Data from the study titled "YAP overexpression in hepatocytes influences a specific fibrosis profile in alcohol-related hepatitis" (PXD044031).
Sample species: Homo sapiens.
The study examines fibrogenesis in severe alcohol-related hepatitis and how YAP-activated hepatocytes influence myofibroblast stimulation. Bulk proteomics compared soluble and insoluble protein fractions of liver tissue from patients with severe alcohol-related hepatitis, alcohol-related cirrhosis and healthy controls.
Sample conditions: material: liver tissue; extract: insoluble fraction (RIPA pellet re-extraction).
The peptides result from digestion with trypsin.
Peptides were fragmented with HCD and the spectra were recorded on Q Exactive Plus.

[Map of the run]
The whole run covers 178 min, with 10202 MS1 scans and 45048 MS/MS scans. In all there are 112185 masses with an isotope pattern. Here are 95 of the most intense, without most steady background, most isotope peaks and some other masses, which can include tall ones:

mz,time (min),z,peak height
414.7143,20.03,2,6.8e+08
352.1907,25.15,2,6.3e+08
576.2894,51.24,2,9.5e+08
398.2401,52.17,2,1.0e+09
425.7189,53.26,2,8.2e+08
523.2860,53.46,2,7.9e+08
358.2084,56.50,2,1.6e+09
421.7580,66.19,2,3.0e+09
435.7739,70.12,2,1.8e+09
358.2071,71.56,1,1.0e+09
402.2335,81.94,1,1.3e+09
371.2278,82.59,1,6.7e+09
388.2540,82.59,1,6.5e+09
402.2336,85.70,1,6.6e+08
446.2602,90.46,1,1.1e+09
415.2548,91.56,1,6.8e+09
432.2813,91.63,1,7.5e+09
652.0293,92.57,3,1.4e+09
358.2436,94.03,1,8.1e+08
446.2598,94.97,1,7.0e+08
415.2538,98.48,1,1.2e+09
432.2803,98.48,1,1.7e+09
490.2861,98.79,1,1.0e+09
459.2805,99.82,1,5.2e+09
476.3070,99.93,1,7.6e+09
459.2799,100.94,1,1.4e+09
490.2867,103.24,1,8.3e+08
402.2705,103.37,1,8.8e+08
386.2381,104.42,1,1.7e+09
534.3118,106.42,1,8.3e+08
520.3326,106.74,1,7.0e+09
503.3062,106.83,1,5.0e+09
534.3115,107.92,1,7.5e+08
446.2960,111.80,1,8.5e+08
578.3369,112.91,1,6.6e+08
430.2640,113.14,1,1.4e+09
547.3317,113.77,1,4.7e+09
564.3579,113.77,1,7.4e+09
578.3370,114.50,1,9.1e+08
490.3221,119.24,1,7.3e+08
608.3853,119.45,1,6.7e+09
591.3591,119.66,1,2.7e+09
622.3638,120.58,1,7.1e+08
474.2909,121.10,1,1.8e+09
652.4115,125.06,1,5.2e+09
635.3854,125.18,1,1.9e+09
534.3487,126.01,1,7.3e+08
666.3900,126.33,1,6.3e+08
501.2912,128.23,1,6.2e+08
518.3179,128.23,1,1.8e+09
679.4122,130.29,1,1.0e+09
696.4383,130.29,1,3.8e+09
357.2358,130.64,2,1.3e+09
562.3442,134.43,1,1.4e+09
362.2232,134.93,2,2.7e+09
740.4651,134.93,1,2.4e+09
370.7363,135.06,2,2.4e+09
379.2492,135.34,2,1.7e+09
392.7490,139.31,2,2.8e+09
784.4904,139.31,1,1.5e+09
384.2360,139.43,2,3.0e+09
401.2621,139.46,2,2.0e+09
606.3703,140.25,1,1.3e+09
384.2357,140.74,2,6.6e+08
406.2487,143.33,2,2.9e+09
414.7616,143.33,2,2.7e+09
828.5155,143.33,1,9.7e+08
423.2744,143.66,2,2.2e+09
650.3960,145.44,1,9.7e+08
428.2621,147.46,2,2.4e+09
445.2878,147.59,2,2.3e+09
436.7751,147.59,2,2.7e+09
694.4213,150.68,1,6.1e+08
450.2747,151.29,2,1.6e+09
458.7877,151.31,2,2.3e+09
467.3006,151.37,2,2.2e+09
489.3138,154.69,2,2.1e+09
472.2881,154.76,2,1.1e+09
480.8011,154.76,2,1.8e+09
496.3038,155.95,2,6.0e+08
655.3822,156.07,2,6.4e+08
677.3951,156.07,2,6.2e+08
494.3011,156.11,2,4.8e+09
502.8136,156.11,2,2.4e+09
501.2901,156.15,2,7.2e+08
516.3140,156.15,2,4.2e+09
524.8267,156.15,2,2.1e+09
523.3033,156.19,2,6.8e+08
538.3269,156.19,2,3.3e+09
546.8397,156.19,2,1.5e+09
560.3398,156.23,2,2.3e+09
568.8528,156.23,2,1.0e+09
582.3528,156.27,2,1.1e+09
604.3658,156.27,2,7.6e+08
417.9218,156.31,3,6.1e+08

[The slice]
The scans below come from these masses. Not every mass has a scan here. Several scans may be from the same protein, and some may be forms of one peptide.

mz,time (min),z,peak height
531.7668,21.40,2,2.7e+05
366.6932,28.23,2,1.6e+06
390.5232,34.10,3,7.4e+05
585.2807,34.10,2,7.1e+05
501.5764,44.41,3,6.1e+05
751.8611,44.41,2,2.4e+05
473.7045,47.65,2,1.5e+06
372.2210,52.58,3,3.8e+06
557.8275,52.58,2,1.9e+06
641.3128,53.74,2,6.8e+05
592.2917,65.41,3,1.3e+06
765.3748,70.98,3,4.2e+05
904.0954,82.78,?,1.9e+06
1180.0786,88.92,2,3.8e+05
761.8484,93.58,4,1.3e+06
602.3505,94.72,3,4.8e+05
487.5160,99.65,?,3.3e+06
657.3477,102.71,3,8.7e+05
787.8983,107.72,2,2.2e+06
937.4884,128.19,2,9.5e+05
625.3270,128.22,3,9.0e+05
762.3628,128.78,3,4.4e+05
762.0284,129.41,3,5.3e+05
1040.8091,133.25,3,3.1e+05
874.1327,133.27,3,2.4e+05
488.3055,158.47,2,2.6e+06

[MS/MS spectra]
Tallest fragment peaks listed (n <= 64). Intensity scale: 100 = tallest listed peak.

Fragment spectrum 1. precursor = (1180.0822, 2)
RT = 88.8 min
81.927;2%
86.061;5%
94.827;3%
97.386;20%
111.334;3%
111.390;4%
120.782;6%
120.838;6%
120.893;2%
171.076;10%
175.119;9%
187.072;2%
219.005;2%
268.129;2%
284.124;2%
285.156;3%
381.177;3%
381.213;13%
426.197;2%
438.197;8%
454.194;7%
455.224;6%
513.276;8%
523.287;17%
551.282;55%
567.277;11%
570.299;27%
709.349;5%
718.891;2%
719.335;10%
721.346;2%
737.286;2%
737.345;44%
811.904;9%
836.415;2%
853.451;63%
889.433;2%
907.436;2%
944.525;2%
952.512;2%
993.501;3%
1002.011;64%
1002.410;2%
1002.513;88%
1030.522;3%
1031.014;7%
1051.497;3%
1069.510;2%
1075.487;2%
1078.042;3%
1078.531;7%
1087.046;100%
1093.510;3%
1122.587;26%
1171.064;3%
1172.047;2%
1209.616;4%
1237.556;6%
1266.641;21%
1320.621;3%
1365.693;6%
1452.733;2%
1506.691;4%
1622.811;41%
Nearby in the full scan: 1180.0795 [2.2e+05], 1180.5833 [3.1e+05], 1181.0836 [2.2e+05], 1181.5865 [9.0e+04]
Assignment: GEP[Oxidation]GPP[Oxidation]GLP[Oxidation]GSVGSP[Oxidation]GVP[Oxidation]GIGPP[Oxidation]GAR, moderate, 70%
Fragment ions: 175.119 y1 +R, 513.276 y5, 570.299 y6 +G, 853.451 y9 +P[Oxidation]GI, 952.512 y10 +V, 1122.587 y12 +P[Oxidation]G, 1209.616 y13 +S, 1266.641 y14 +G, 1365.693 y15 +V, 1452.733 y16 +S, 1622.811 y18 +P[Oxidation]G, 811.904 y18^2, 1002.011 y22^2, 1030.522 y23^2 +G, 1087.046 y24^2 +P[Oxidation], 187.072 b2 +GE, 454.194 b5 +P[Oxidation]GP, 737.345 b8 +P[Oxidation]GL, 1093.510 b12, 1237.556 b14 +GS, 1506.691 b17 +P[Oxidation]GV, 836.415 y9-NH3, 993.501 y22-NH3^2, 1078.042 y24-H2O^2, 1078.531 y24-NH3^2, 719.335 b8-H2O, 426.197 a5, 709.349 a8, 1171.064 p-H2O^2, 171.076 int(P[Oxidation]G), 268.129 int(P[Oxidation]GP), 381.177 int(P[Oxidation]GPP[Oxidation]), 381.213 int(PP[Oxidation]GL), 438.197 int(P[Oxidation]GPP[Oxidation]G), 551.282 int(P[Oxidation]GPP[Oxidation]GL), 1002.513 y22^2 isotope

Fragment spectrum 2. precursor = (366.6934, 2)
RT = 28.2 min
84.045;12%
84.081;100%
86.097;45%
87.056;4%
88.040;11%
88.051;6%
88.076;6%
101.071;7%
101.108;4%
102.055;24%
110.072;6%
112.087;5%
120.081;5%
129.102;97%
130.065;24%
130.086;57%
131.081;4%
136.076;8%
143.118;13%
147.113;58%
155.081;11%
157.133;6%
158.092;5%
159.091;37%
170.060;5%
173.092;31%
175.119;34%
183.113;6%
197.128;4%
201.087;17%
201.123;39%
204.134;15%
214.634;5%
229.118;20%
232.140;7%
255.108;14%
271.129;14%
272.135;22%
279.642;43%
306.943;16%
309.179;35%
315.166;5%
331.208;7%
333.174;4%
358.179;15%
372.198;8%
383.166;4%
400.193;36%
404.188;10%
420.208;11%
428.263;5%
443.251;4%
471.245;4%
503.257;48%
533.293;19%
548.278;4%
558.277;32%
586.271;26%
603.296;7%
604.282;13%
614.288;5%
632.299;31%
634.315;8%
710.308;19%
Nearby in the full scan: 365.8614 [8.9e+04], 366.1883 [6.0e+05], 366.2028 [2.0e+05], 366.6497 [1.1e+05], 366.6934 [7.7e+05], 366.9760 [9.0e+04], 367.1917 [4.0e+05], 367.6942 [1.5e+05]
Assignment: KSMPGGR, moderate, 75%
Fragment ions: 175.119 y1 +R, 232.140 y2 +G, 604.282 y6, 558.277 b6, 279.642 b6^2, 158.092 y1-NH3, 272.135 y3-NH3, 586.271 y6-H2O, 271.129 b6-NH3^2, 101.108 a1, 358.179 p-NH3^2, 84.081 immonium K-NH3, 112.087 immonium R-NH3

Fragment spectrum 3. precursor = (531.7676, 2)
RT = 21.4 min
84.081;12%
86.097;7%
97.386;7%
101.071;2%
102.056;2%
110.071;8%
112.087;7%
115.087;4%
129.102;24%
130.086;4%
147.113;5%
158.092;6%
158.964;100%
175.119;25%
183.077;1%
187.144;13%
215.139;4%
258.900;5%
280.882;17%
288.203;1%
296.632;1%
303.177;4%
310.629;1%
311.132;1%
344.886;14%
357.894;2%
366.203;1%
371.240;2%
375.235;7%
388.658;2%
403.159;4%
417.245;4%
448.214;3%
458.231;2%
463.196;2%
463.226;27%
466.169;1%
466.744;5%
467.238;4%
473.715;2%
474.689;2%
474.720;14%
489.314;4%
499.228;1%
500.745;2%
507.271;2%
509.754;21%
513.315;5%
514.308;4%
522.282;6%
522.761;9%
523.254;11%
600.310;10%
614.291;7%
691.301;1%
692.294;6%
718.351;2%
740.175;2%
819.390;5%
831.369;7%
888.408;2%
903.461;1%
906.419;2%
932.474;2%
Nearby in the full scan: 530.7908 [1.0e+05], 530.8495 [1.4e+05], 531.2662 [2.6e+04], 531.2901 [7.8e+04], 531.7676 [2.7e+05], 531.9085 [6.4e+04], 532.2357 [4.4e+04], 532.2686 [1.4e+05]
Assignment: TLRNDNSSR, very strong, 99%
Fragment ions: 175.119 y1 +R, 463.226 y4 +NSS, 692.294 y6 +ND, 215.139 b2 +TL, 371.240 b3 +R, 600.310 b5 +ND, 158.092 y1-NH3, 831.369 y7-NH3, 187.144 a2, 522.761 p-H2O^2, 523.254 p-NH3^2, 86.097 immonium L/I, 112.087 immonium R-NH3

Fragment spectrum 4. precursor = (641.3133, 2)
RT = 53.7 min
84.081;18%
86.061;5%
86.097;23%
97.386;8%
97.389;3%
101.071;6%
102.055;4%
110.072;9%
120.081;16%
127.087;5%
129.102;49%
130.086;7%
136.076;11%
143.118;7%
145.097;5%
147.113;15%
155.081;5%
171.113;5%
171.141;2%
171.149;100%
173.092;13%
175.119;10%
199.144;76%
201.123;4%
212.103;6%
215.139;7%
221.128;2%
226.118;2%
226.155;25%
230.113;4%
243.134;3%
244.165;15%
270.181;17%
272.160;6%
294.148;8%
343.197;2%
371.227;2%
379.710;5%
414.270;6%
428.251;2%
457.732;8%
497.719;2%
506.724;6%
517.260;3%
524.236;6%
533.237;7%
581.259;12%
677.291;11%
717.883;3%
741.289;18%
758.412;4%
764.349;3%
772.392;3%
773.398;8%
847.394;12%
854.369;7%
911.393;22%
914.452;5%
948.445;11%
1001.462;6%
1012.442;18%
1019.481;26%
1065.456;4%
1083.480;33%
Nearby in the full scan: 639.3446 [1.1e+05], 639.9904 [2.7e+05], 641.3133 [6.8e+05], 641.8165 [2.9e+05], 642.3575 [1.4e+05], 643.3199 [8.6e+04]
Assignment: VVATGLC[Carbamidomethyl]GTEM[Oxidation]K, very strong, 99%
Fragment ions: 147.113 y1 +K, 294.148 y2 +M[Oxidation], 524.236 y4 +TE, 581.259 y5 +G, 741.289 y6 +C[Carbamidomethyl], 854.369 y7 +L, 911.393 y8 +G, 1012.442 y9 +T, 506.724 y9^2, 1083.480 y10 +A, 199.144 b2 +VV, 270.181 b3 +A, 371.227 b4 +T, 428.251 b5 +G, 129.102 y1-H2O, 130.086 y1-NH3, 517.260 y5-CH4SO, 677.291 y6-CH4SO, 847.394 y8-CH4SO, 948.445 y9-CH4SO, 497.719 y9-H2O^2, 1019.481 y10-CH4SO, 533.237 y10-H2O^2, 171.149 a2, 143.118 int(VA-CO), 145.097 int(AT-CO), 155.081 int(AT-H2O), 171.113 int(VA), 173.092 int(AT), 212.103 int(ATG-H2O), 230.113 int(ATG), 272.160 int(VAT), 343.197 int(ATGL), 84.081 immonium K-NH3, 86.097 immonium L/I, 102.055 immonium E

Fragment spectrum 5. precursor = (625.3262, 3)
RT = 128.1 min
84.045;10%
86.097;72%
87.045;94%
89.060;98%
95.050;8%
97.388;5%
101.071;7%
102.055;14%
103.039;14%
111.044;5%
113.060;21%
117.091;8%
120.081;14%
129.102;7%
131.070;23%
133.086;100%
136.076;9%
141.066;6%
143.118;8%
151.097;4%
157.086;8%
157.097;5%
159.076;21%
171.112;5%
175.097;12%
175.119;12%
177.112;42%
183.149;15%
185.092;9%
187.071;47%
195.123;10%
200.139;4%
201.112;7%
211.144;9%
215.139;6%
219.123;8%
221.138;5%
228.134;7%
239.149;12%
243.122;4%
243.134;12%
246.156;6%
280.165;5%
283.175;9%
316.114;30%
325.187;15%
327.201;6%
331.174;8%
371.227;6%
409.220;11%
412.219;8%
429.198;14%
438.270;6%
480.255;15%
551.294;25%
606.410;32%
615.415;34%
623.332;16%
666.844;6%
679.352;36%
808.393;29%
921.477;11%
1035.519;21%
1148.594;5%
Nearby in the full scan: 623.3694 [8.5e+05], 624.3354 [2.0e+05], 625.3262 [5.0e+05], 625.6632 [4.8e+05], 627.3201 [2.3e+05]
Assignment: GEELLSPLNLEQAAYAR, very strong, 99%
Fragment ions: 175.119 y1 +R, 246.156 y2 +A, 409.220 y3 +Y, 480.255 y4 +A, 551.294 y5 +A, 679.352 y6 +Q, 808.393 y7 +E, 921.477 y8 +L, 1035.519 y9 +N, 623.332 y11^2 +PL, 666.844 y12^2 +S, 187.071 b2 +GE, 316.114 b3 +E, 429.198 b4 +L, 159.076 a2, 325.187 int(PLN), 412.219 int(SPLN), 438.270 int(PLNL), 84.045 immonium E-H2O, 86.097 immonium L/I, 101.071 immonium Q, 102.055 immonium E, 136.076 immonium Y

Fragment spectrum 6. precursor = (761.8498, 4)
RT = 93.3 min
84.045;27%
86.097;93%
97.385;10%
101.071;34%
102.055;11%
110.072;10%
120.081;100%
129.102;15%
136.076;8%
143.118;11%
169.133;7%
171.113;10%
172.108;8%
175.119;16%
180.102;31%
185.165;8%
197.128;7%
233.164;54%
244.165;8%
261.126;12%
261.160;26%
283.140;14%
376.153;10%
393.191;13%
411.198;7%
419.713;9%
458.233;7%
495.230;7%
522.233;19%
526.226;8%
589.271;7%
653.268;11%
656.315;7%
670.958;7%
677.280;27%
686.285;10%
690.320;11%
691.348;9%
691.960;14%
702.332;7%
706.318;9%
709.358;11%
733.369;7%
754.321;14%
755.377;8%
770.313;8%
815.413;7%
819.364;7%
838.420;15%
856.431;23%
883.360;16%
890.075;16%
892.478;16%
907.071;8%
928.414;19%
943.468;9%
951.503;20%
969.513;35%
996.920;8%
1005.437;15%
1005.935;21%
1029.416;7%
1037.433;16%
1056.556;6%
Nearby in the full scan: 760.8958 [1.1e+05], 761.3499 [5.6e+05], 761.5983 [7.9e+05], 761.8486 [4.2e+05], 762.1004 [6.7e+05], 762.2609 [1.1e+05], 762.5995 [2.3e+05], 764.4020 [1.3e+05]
Assignment: LM[Oxidation]DPQAC[Carbamidomethyl]SHFRDFDHNLQLC[Carbamidomethyl]VGNPR selected as M+1, strong, 85%
Fragment ions: 175.119 y1 +R, 702.332 y6, 815.413 y7 +L, 943.468 y8 +Q, 1056.556 y9 +L, 890.075 y22^3, 928.414 y23^3 +D, 261.126 b2 +LM[Oxidation], 376.153 b3 +D, 197.128 b2-CH4SO, 84.045 immonium Q-NH3, 86.097 immonium L/I, 101.071 immonium Q, 110.072 immonium H, 120.081 immonium F

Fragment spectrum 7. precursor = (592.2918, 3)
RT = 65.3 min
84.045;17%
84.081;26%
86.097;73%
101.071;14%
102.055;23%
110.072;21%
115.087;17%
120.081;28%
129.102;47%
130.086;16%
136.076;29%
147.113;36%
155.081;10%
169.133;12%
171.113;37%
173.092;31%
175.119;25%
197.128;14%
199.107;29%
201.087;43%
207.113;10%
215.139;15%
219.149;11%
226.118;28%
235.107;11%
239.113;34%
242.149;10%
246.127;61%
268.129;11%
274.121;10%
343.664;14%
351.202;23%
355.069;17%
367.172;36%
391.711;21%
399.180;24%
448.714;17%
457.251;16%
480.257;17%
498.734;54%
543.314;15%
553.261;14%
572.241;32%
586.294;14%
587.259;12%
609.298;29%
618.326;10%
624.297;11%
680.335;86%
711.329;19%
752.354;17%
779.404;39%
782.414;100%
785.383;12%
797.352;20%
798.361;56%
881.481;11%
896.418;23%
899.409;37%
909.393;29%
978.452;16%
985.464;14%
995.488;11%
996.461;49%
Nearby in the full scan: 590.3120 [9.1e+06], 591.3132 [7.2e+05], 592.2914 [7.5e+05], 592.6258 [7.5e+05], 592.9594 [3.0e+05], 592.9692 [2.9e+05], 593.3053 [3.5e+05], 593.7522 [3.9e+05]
Assignment: THQIEAVPTSSASDGFK, very strong, 99%
Fragment ions: 147.113 y1 +K, 351.202 y3 +GF, 553.261 y5 +SD, 624.297 y6 +A, 711.329 y7 +S, 798.361 y8 +S, 899.409 y9 +T, 996.461 y10 +P, 498.734 y10^2, 239.113 b2 +TH, 367.172 b3 +Q, 480.257 b4 +I, 609.298 b5 +E, 680.335 b6 +A, 779.404 b7 +V, 129.102 y1-H2O, 130.086 y1-NH3, 268.129 y5-H2O^2, 978.452 y10-H2O, 169.133 int(VP-CO), 171.113 int(AV), 173.092 int(EA-CO), 197.128 int(VP), 199.107 int(PT), 201.087 int(EA), 242.149 int(QI), 84.045 immonium E-H2O, 84.081 immonium K-NH3, 86.097 immonium L/I, 101.071 immonium Q, 102.055 immonium E, 110.072 immonium H, 120.081 immonium F
Another precursor seems to contribute: DRDGQPQVVPVEGPQR/3 at m/z 592.97, with 175.119 y1, 457.251 y4, 572.241 b5, 586.294 y5, 782.414 y7, 797.352 b7, 881.481 y8, 896.418 b8, 995.488 b9

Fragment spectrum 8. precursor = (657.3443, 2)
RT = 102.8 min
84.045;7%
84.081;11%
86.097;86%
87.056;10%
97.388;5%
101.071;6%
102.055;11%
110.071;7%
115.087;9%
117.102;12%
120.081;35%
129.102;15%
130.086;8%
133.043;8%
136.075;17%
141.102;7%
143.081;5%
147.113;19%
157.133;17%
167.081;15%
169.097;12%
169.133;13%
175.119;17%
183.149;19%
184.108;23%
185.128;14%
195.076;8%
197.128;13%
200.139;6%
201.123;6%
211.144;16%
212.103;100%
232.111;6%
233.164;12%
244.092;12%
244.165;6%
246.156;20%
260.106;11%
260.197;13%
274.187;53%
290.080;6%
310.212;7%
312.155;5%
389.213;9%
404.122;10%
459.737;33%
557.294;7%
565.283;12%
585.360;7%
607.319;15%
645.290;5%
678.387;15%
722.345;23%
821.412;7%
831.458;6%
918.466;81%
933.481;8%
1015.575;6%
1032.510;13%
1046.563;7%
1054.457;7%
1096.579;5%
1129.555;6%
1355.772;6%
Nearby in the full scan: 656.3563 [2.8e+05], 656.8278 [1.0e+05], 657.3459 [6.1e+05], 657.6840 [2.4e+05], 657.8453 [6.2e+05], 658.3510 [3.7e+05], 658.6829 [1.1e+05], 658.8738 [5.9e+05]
Assignment: none found

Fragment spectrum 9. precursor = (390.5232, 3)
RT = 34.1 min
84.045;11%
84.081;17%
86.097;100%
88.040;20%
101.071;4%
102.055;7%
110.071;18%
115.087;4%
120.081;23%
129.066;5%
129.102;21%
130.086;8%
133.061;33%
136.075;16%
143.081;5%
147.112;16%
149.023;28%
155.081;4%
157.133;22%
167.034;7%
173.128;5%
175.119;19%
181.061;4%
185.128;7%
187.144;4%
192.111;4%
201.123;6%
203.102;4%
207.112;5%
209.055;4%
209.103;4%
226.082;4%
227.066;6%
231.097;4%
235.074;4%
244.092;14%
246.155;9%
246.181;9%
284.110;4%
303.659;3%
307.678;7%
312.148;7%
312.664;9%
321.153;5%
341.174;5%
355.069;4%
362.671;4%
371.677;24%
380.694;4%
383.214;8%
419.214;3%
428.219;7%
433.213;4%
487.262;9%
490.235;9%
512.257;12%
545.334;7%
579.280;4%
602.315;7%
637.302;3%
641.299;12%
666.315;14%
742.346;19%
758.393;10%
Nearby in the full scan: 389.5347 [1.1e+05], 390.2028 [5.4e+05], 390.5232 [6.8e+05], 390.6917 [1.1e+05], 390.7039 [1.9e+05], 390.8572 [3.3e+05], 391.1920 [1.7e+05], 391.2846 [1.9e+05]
Assignment: DQALTEEHAR, very strong, 99%
Fragment ions: 175.119 y1 +R, 246.155 y2 +A, 383.214 y3 +H, 192.111 y3^2, 512.257 y4 +E, 641.299 y5 +E, 321.153 y5^2, 742.346 y6 +T, 371.677 y6^2, 244.092 b2 +DQ, 312.148 y5-H2O^2, 362.671 y6-H2O^2, 419.214 y7-H2O^2, 226.082 b2-H2O, 227.066 b2-NH3, 88.040 a1, 157.133 int(AL-CO), 185.128 int(AL), 203.102 int(TE-CO), 209.103 int(HA), 231.097 int(TE), 84.045 immonium E-H2O, 86.097 immonium L/I, 101.071 immonium Q, 102.055 immonium E, 110.071 immonium H

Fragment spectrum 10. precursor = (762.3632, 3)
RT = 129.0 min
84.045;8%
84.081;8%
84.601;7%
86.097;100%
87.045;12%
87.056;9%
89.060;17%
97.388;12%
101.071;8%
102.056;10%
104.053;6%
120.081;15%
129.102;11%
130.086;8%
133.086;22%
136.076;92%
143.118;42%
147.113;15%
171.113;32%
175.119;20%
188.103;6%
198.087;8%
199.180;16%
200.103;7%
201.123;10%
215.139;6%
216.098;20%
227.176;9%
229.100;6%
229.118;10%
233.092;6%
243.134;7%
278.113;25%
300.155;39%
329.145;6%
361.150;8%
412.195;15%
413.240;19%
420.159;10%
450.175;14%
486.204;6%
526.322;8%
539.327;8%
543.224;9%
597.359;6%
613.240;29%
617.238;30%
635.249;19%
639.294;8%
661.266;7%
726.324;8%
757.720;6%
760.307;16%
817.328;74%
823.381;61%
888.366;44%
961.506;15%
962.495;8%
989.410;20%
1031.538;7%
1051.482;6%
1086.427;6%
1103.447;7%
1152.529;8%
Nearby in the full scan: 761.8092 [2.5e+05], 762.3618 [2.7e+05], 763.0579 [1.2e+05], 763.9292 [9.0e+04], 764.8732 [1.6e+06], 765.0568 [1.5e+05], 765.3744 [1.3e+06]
Assignment: AVEILAQEM[Oxidation]MTDLPSSFEEK selected as M+1, weak, 50%; alternatively AVEILAQEMM[Oxidation]TDLPSSFEEK selected as M+1, weak, 50%
The site of the modification is ambiguous.
Fragment ions (first sequence): 147.113 y1 +K, 639.294 y5, 726.324 y6 +S, 823.381 y7 +P, 412.195 y7^2, 1051.482 y9 +DL, 1152.529 y10 +T, 171.113 b2 +AV, 300.155 b3 +E, 413.240 b4 +I, 526.322 b5 +L, 597.359 b6 +A, 129.102 y1-H2O, 130.086 y1-NH3, 143.118 a2, 329.145 int(AQE), 84.045 immonium E-H2O, 84.081 immonium K-NH3, 86.097 immonium L/I, 101.071 immonium Q, 102.056 immonium E, 104.053 immonium M, 120.081 immonium F

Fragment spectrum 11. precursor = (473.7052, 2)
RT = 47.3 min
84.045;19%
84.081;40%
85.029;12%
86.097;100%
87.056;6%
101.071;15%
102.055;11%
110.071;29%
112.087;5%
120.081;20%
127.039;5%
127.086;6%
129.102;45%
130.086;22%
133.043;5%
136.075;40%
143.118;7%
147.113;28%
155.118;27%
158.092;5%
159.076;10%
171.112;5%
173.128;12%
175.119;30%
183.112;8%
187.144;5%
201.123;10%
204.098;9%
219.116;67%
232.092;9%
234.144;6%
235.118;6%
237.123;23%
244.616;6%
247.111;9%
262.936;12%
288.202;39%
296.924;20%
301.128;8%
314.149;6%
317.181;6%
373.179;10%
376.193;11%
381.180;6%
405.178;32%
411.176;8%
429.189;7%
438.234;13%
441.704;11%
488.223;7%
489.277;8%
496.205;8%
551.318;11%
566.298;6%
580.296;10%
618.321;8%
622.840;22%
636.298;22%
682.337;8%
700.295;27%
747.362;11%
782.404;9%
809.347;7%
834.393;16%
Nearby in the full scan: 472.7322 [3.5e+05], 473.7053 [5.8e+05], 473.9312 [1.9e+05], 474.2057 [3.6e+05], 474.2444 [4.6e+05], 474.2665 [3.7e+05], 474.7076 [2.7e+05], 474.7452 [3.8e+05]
Assignment: M[Oxidation]VGFDM[Oxidation]SK, very strong, 99%
Fragment ions: 147.113 y1 +K, 234.144 y2 +S, 381.180 y3 +M[Oxidation], 496.205 y4 +D, 700.295 y6 +GF, 247.111 b2 +M[Oxidation]V, 129.102 y1-H2O, 130.086 y1-NH3, 317.181 y3-CH4SO, 636.298 y6-CH4SO, 183.112 b2-CH4SO, 219.116 a2, 441.704 p-CH4SO^2, 84.081 immonium K-NH3, 120.081 immonium F
Another precursor seems to contribute: LSEELSGGR/2 at m/z 474.24, with 175.119 y1, 201.123 b2, 376.193 y4, 489.277 y5, 618.321 y6, 747.362 y7, 834.393 y8

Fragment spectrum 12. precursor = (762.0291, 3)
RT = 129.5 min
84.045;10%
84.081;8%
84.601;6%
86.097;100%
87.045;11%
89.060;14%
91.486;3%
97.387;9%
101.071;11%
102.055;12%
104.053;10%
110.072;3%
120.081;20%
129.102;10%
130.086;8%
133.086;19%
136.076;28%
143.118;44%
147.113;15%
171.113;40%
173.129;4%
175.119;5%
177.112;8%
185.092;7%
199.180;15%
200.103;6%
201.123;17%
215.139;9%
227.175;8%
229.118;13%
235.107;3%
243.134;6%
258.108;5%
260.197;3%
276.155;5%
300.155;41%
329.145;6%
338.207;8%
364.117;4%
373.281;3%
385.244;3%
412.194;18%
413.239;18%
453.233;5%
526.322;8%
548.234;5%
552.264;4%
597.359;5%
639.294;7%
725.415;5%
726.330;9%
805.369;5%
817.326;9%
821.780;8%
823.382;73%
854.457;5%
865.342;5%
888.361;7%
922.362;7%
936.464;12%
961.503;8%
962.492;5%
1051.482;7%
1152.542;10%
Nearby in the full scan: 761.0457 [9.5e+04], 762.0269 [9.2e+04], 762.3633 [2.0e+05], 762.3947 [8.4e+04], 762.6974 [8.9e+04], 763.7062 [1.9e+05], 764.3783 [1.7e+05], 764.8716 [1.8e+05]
Assignment: AVEILAQEMM[Oxidation]TDLPSSFEEK, weak, 60%; alternatively AVEILAQEM[Oxidation]MTDLPSSFEEK, weak, 40%
The site of the modification is ambiguous.
Fragment ions (first sequence): 147.113 y1 +K, 276.155 y2 +E, 552.264 y4 +FE, 639.294 y5 +S, 726.330 y6 +S, 823.382 y7 +P, 412.194 y7^2, 936.464 y8 +L, 1051.482 y9 +D, 1152.542 y10 +T, 171.113 b2 +AV, 300.155 b3 +E, 413.239 b4 +I, 526.322 b5 +L, 597.359 b6 +A, 725.415 b7 +Q, 854.457 b8 +E, 129.102 y1-H2O, 130.086 y1-NH3, 805.369 y7-H2O, 143.118 a2, 385.244 a4, 185.092 int(PS), 199.180 int(IL-CO), 200.103 int(AQ), 201.123 int(VE-CO), 215.139 int(EI-CO), 227.175 int(IL), 229.118 int(VE), 235.107 int(SF), 243.134 int(EI), 258.108 int(QE), 329.145 int(AQE), 364.117 int(M[Oxidation]TD), 548.234 int(PSSFE), 84.045 immonium E-H2O, 84.081 immonium K-NH3, 86.097 immonium L/I, 101.071 immonium Q, 102.055 immonium E, 104.053 immonium M, 120.081 immonium F

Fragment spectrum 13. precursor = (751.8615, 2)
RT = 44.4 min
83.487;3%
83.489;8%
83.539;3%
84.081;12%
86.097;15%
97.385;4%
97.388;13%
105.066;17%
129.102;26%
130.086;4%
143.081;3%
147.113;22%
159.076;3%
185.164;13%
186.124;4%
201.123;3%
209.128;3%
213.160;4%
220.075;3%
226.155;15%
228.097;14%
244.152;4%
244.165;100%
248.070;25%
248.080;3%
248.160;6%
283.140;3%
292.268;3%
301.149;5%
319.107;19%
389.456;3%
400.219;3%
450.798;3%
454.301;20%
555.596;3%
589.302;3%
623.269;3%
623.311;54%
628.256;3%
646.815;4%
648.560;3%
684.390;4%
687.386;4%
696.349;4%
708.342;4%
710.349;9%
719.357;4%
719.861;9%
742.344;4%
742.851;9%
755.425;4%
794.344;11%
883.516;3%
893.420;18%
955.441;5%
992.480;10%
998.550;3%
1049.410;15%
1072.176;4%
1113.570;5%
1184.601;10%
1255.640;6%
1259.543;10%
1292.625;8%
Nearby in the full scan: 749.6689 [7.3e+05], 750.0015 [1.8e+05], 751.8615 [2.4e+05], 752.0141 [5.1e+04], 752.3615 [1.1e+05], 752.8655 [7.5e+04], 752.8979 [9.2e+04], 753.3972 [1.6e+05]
Assignment: SC[Carbamidomethyl]AADDKATEPLPK, very strong, 99%
Fragment ions: 147.113 y1 +K, 244.165 y2 +P, 454.301 y4 +PL, 684.390 y6 +TE, 755.425 y7 +A, 883.516 y8 +K, 998.550 y9 +D, 1113.570 y10 +D, 1184.601 y11 +A, 1255.640 y12 +A, 708.342 y13^2 +C[Carbamidomethyl], 248.070 b2 +SC[Carbamidomethyl], 319.107 b3 +A, 1049.410 b10, 1259.543 b12 +PL, 129.102 y1-H2O, 130.086 y1-NH3, 226.155 y2-H2O, 220.075 a2, 742.851 p-H2O^2, 143.081 int(AA), 84.081 immonium K-NH3, 86.097 immonium L/I

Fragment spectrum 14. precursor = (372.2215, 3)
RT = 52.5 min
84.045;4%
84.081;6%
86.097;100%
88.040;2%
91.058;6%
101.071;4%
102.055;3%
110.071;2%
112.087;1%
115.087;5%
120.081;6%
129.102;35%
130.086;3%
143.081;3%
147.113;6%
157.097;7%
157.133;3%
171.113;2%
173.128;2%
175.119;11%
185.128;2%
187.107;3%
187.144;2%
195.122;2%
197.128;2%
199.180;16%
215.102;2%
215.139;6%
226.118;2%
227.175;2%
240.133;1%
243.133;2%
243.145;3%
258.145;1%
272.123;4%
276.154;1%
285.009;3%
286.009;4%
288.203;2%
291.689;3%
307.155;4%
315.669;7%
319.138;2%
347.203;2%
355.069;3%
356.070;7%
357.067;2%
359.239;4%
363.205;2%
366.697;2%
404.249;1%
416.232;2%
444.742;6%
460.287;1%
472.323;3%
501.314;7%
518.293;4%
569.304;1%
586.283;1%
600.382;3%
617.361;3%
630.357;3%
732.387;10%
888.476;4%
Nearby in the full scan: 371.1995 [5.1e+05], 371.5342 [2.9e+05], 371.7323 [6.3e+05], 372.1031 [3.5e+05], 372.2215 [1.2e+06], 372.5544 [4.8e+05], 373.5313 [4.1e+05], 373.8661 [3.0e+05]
Assignment: IIGVDVNKEK, very strong, 99%
Fragment ions: 147.113 y1 +K, 276.154 y2 +E, 404.249 y3 +K, 518.293 y4 +N, 617.361 y5 +V, 732.387 y6 +D, 366.697 y6^2, 416.232 y7^2 +V, 888.476 y8 +G, 444.742 y8^2, 227.175 b2 +II, 129.102 y1-H2O, 130.086 y1-NH3, 258.145 y2-H2O, 199.180 a2, 157.097 int(GV), 171.113 int(IG), 187.107 int(VD-CO), 215.102 int(VD), 243.145 int(NK), 272.123 int(GVD), 84.045 immonium E-H2O, 84.081 immonium K-NH3, 86.097 immonium L/I, 88.040 immonium D, 102.055 immonium E

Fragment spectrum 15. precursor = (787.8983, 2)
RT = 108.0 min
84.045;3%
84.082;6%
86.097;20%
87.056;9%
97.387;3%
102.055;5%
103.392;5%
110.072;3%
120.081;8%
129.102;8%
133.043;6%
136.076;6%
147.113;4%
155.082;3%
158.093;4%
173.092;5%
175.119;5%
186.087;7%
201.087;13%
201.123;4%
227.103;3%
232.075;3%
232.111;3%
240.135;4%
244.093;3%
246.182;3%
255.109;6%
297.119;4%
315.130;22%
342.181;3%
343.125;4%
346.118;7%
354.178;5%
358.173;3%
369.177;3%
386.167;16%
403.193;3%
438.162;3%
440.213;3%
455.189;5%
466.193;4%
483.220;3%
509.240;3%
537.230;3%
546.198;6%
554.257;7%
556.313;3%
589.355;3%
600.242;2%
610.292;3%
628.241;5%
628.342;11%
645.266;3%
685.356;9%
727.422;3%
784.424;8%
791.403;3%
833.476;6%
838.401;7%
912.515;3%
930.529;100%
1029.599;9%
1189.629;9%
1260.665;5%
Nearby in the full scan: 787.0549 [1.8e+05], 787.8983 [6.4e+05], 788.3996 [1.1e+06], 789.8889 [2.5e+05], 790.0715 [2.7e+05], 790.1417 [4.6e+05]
Assignment: AENAC[Carbamidomethyl]VPPFTIEVK, very strong, 99%
Fragment ions: 147.113 y1 +K, 246.182 y2 +V, 589.355 y5 +TIE, 833.476 y7 +PF, 930.529 y8 +P, 1029.599 y9 +V, 1189.629 y10 +C[Carbamidomethyl], 1260.665 y11 +A, 201.087 b2 +AE, 315.130 b3 +N, 386.167 b4 +A, 546.198 b5 +C[Carbamidomethyl], 645.266 b6 +V, 129.102 y1-H2O, 912.515 y8-H2O, 297.119 b3-H2O, 628.241 b6-NH3, 173.092 a2, 358.173 a4, 158.093 int(NA-CO), 186.087 int(NA), 232.075 int(AC[Carbamidomethyl]), 244.093 int(EN), 342.181 int(PPF), 346.118 int(NAC[Carbamidomethyl]), 556.313 int(PPFTI), 685.356 int(PPFTIE), 84.045 immonium E-H2O, 84.082 immonium K-NH3, 86.097 immonium L/I, 87.056 immonium N, 102.055 immonium E, 120.081 immonium F, 133.043 immonium C(cam)

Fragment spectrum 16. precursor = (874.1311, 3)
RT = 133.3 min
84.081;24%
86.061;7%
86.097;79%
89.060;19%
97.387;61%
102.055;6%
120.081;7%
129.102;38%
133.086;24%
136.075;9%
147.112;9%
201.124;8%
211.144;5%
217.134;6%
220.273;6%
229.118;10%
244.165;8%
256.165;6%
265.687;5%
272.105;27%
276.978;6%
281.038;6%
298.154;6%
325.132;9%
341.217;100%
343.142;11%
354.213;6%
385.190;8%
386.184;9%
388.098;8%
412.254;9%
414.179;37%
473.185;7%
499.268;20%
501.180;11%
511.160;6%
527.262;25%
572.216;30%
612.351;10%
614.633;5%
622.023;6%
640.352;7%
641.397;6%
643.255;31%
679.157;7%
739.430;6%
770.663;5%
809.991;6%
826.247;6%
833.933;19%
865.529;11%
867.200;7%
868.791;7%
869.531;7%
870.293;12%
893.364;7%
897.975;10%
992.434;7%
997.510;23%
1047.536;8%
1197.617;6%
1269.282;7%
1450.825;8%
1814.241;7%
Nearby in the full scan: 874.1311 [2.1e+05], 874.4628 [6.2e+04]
Assignment: C[Pyro-carbamidomethyl]KAAILWKPGAPFSIEEVEVAPPK, moderate, 75%
Fragment ions: 147.112 y1 +K, 244.165 y2 +P, 341.217 y3 +P, 412.254 y4 +A, 256.165 y5^2 +V, 739.430 y7 +VE, 997.510 y9 +EE, 499.268 y9^2, 1197.617 y11 +SI, 833.933 y16^2, 897.975 y17^2 +K, 272.105 b2 +C[Pyro-carbamidomethyl]K, 343.142 b3 +A, 414.179 b4 +A, 527.262 b5 +I, 640.352 b6 +L, 129.102 y1-H2O, 325.132 b3-H2O, 386.184 a4, 612.351 a6, 201.124 int(SI), 229.118 int(EV), 354.213 int(KPGA), 84.081 immonium K-NH3, 86.097 immonium L/I, 102.055 immonium E, 120.081 immonium F

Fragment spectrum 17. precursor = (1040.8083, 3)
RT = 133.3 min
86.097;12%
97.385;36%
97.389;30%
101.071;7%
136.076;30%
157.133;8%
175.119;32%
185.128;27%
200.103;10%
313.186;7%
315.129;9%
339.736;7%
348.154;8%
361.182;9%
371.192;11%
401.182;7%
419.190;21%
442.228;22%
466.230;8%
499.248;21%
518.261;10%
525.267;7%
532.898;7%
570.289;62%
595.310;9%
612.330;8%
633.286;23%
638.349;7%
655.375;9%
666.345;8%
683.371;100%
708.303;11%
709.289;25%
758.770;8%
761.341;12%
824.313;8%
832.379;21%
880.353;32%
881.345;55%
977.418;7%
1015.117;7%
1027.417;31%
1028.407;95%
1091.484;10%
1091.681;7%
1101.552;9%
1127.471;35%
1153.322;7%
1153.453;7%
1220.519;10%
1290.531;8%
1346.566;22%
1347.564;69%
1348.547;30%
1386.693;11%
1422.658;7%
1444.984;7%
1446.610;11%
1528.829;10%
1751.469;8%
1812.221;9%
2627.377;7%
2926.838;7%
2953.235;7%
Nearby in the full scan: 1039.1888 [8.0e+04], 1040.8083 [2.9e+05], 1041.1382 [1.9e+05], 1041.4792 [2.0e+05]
Assignment: ALADAQIPYSAVDQAC[Carbamidomethyl]VGYVFGDSTC[Carbamidomethyl]GQ[Deamidated]R, strong, 95%
Fragment ions: 175.119 y1 +R, 361.182 y3 +GQ[Deamidated], 709.289 y6 +STC[Carbamidomethyl], 824.313 y7 +D, 881.345 y8 +G, 1028.407 y9 +F, 1127.471 y10 +V, 1290.531 y11 +Y, 1347.564 y12 +G, 1446.610 y13 +V, 185.128 b2 +AL, 371.192 b4 +AD, 442.228 b5 +A, 570.289 b6 +Q, 683.371 b7 +I, 1101.552 b11, 666.345 b7-NH3, 157.133 a2, 655.375 a7, 200.103 int(AQ), 313.186 int(AQI), 315.129 int(DAQ), 348.154 int(PYS), 419.190 int(PYSA), 518.261 int(PYSAV), 633.286 int(PYSAVD), 86.097 immonium L/I, 101.071 immonium Q, 136.076 immonium Y

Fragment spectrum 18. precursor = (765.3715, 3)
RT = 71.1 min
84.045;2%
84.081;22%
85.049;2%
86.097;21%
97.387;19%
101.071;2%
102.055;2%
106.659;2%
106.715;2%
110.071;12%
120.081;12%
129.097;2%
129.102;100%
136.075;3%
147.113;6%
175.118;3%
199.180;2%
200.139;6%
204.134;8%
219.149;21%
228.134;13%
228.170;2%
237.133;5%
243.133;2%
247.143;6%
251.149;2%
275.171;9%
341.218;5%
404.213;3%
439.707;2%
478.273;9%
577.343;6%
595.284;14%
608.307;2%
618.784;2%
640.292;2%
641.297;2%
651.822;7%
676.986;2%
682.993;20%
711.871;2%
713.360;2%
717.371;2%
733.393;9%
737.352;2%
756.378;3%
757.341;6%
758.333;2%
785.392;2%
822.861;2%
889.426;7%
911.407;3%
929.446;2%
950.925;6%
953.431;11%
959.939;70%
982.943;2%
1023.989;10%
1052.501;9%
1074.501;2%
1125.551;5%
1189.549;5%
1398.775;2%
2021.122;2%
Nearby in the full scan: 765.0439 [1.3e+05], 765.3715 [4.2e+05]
Assignment: FVKPGAENSRDYPDLAEEAGK selected as M+1, strong, 90%
Fragment ions: 147.113 y1 +K, 204.134 y2 +G, 275.171 y3 +A, 404.213 y4 +E, 717.371 y7 +LAE, 929.446 y9 +PD, 911.407 y17^2, 959.939 y18^2 +P, 640.292 y18^3, 1023.989 y19^2 +K, 682.993 y19^3, 247.143 b2 +FV, 129.102 y1-H2O, 1074.501 y10-H2O, 228.134 b4-NH3^2, 219.149 a2, 228.170 int(VK), 84.045 immonium E-H2O, 84.081 immonium K-NH3, 86.097 immonium L/I, 102.055 immonium E, 120.081 immonium F, 136.075 immonium Y

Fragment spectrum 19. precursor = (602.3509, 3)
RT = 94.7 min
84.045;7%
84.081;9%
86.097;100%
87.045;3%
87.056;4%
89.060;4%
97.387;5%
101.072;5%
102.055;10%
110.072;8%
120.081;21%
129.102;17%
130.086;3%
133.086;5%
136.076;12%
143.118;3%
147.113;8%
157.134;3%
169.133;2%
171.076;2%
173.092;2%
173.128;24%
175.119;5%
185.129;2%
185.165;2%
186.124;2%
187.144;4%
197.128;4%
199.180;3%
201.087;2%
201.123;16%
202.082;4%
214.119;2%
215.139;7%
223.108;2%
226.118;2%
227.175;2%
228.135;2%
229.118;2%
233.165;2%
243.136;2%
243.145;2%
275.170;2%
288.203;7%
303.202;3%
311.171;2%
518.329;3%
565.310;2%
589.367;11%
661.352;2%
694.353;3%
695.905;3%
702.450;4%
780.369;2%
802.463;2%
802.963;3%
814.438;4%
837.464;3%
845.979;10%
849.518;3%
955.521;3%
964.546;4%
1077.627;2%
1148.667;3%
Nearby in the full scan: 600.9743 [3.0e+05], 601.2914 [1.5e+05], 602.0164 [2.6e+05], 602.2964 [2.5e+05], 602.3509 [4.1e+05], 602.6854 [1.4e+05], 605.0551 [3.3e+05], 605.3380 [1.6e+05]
Assignment: ISNVNKALDFIASKGVK selected as M+1, very strong, 99%
Fragment ions: 147.113 y1 +K, 303.202 y3 +GV, 518.329 y5 +SK, 589.367 y6 +A, 702.450 y7 +I, 849.518 y8 +F, 964.546 y9 +D, 1077.627 y10 +L, 1148.667 y11 +A, 695.905 y13^2 +NK, 802.463 y15^2 +NV, 845.979 y16^2 +S, 201.123 b2 +IS, 955.521 b9, 129.102 y1-H2O, 130.086 y1-NH3, 837.464 y16-NH3^2, 173.128 a2, 157.134 int(AL-CO), 185.129 int(AL), 186.124 int(KG), 202.082 int(SN), 214.119 int(NV), 229.118 int(LD), 243.145 int(NK), 84.081 immonium K-NH3, 86.097 immonium L/I, 87.056 immonium N, 120.081 immonium F, 802.963 y15^2 isotope

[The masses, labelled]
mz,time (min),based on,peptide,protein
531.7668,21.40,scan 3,TLRNDNSSR,MYO1C (or a close relative)
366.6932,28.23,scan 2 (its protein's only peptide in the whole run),KSMPGGR (uncertain),"COQ8B, if the peptide is right (rests on one peptide)"
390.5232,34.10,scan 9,DQALTEEHAR,ACTN1
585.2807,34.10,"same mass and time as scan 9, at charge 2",DQALTEEHAR,ACTN1
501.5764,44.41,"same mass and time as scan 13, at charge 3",SC[Carbamidomethyl]AADDKATEPLPK,GATM
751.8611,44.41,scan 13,SC[Carbamidomethyl]AADDKATEPLPK,GATM
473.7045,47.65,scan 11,M[Oxidation]VGFDM[Oxidation]SK,SCP2
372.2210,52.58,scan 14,IIGVDVNKEK,ADH6
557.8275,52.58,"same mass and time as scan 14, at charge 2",IIGVDVNKEK,ADH6
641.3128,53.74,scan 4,VVATGLC[Carbamidomethyl]GTEM[Oxidation]K,ADH6
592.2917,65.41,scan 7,THQIEAVPTSSASDGFK,SCP2
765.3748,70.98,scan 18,FVKPGAENSRDYPDLAEEAGK selected as M+1,SCP2
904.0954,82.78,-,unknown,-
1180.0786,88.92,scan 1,GEP[Oxidation]GPP[Oxidation]GLP[Oxidation]GSVGSP[Oxidation]GVP[Oxidation]GIGPP[Oxidation]GAR (uncertain),"COL4A1, if the peptide is right"
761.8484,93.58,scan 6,LM[Oxidation]DPQAC[Carbamidomethyl]SHFRDFDHNLQLC[Carbamidomethyl]VGNPR selected as M+1,CMA1
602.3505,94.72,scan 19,ISNVNKALDFIASKGVK selected as M+1,ACTN1
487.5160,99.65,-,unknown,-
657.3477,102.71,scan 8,unknown,-
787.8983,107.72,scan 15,AENAC[Carbamidomethyl]VPPFTIEVK,GATM
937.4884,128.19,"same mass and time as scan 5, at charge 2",GEELLSPLNLEQAAYAR,MYO1C
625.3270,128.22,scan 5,GEELLSPLNLEQAAYAR,MYO1C
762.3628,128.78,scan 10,AVEILAQEM[Oxidation]MTDLPSSFEEK selected as M+1 (site uncertain),SCP2
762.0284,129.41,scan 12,AVEILAQEMM[Oxidation]TDLPSSFEEK (site uncertain),SCP2
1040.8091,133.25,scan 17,ALADAQIPYSAVDQAC[Carbamidomethyl]VGYVFGDSTC[Carbamidomethyl]GQ[Deamidated]R,SCP2
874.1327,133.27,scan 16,C[Pyro-carbamidomethyl]KAAILWKPGAPFSIEEVEVAPPK (uncertain),"ADH6, if the peptide is right"
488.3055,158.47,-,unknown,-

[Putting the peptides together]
- Scans 3 and 5: 2 peptides of Unconventional myosin-Ic (MYO1C, O00159). These scans cover residues 189-197 and 362-378 of its 1063 residues. 1 of the peptides could also come from a close relative.
- Scans 4 and 14: 2 peptides of Alcohol dehydrogenase 6 (ADH6, P28332). These scans cover residues 41-52 and 220-229 of its 368 residues. Scan 16 may belong here too.
- Scans 7, 10, 11, 12, 17 and 18: 5 peptides of Sterol carrier protein 2 (SCP2, P22307). These scans cover residues 24-44, 46-74, 251-270, 275-282 and 416-432 of its 547 residues.
- Scans 9 and 19: 2 peptides of Alpha-actinin-1 (ACTN1, P12814). These scans cover residues 90-106 and 615-624 of its 892 residues.
- Scans 13 and 15: 2 peptides of Glycine amidinotransferase, mitochondrial (GATM, P50440). These scans cover residues 49-62 and 83-96 of its 423 residues.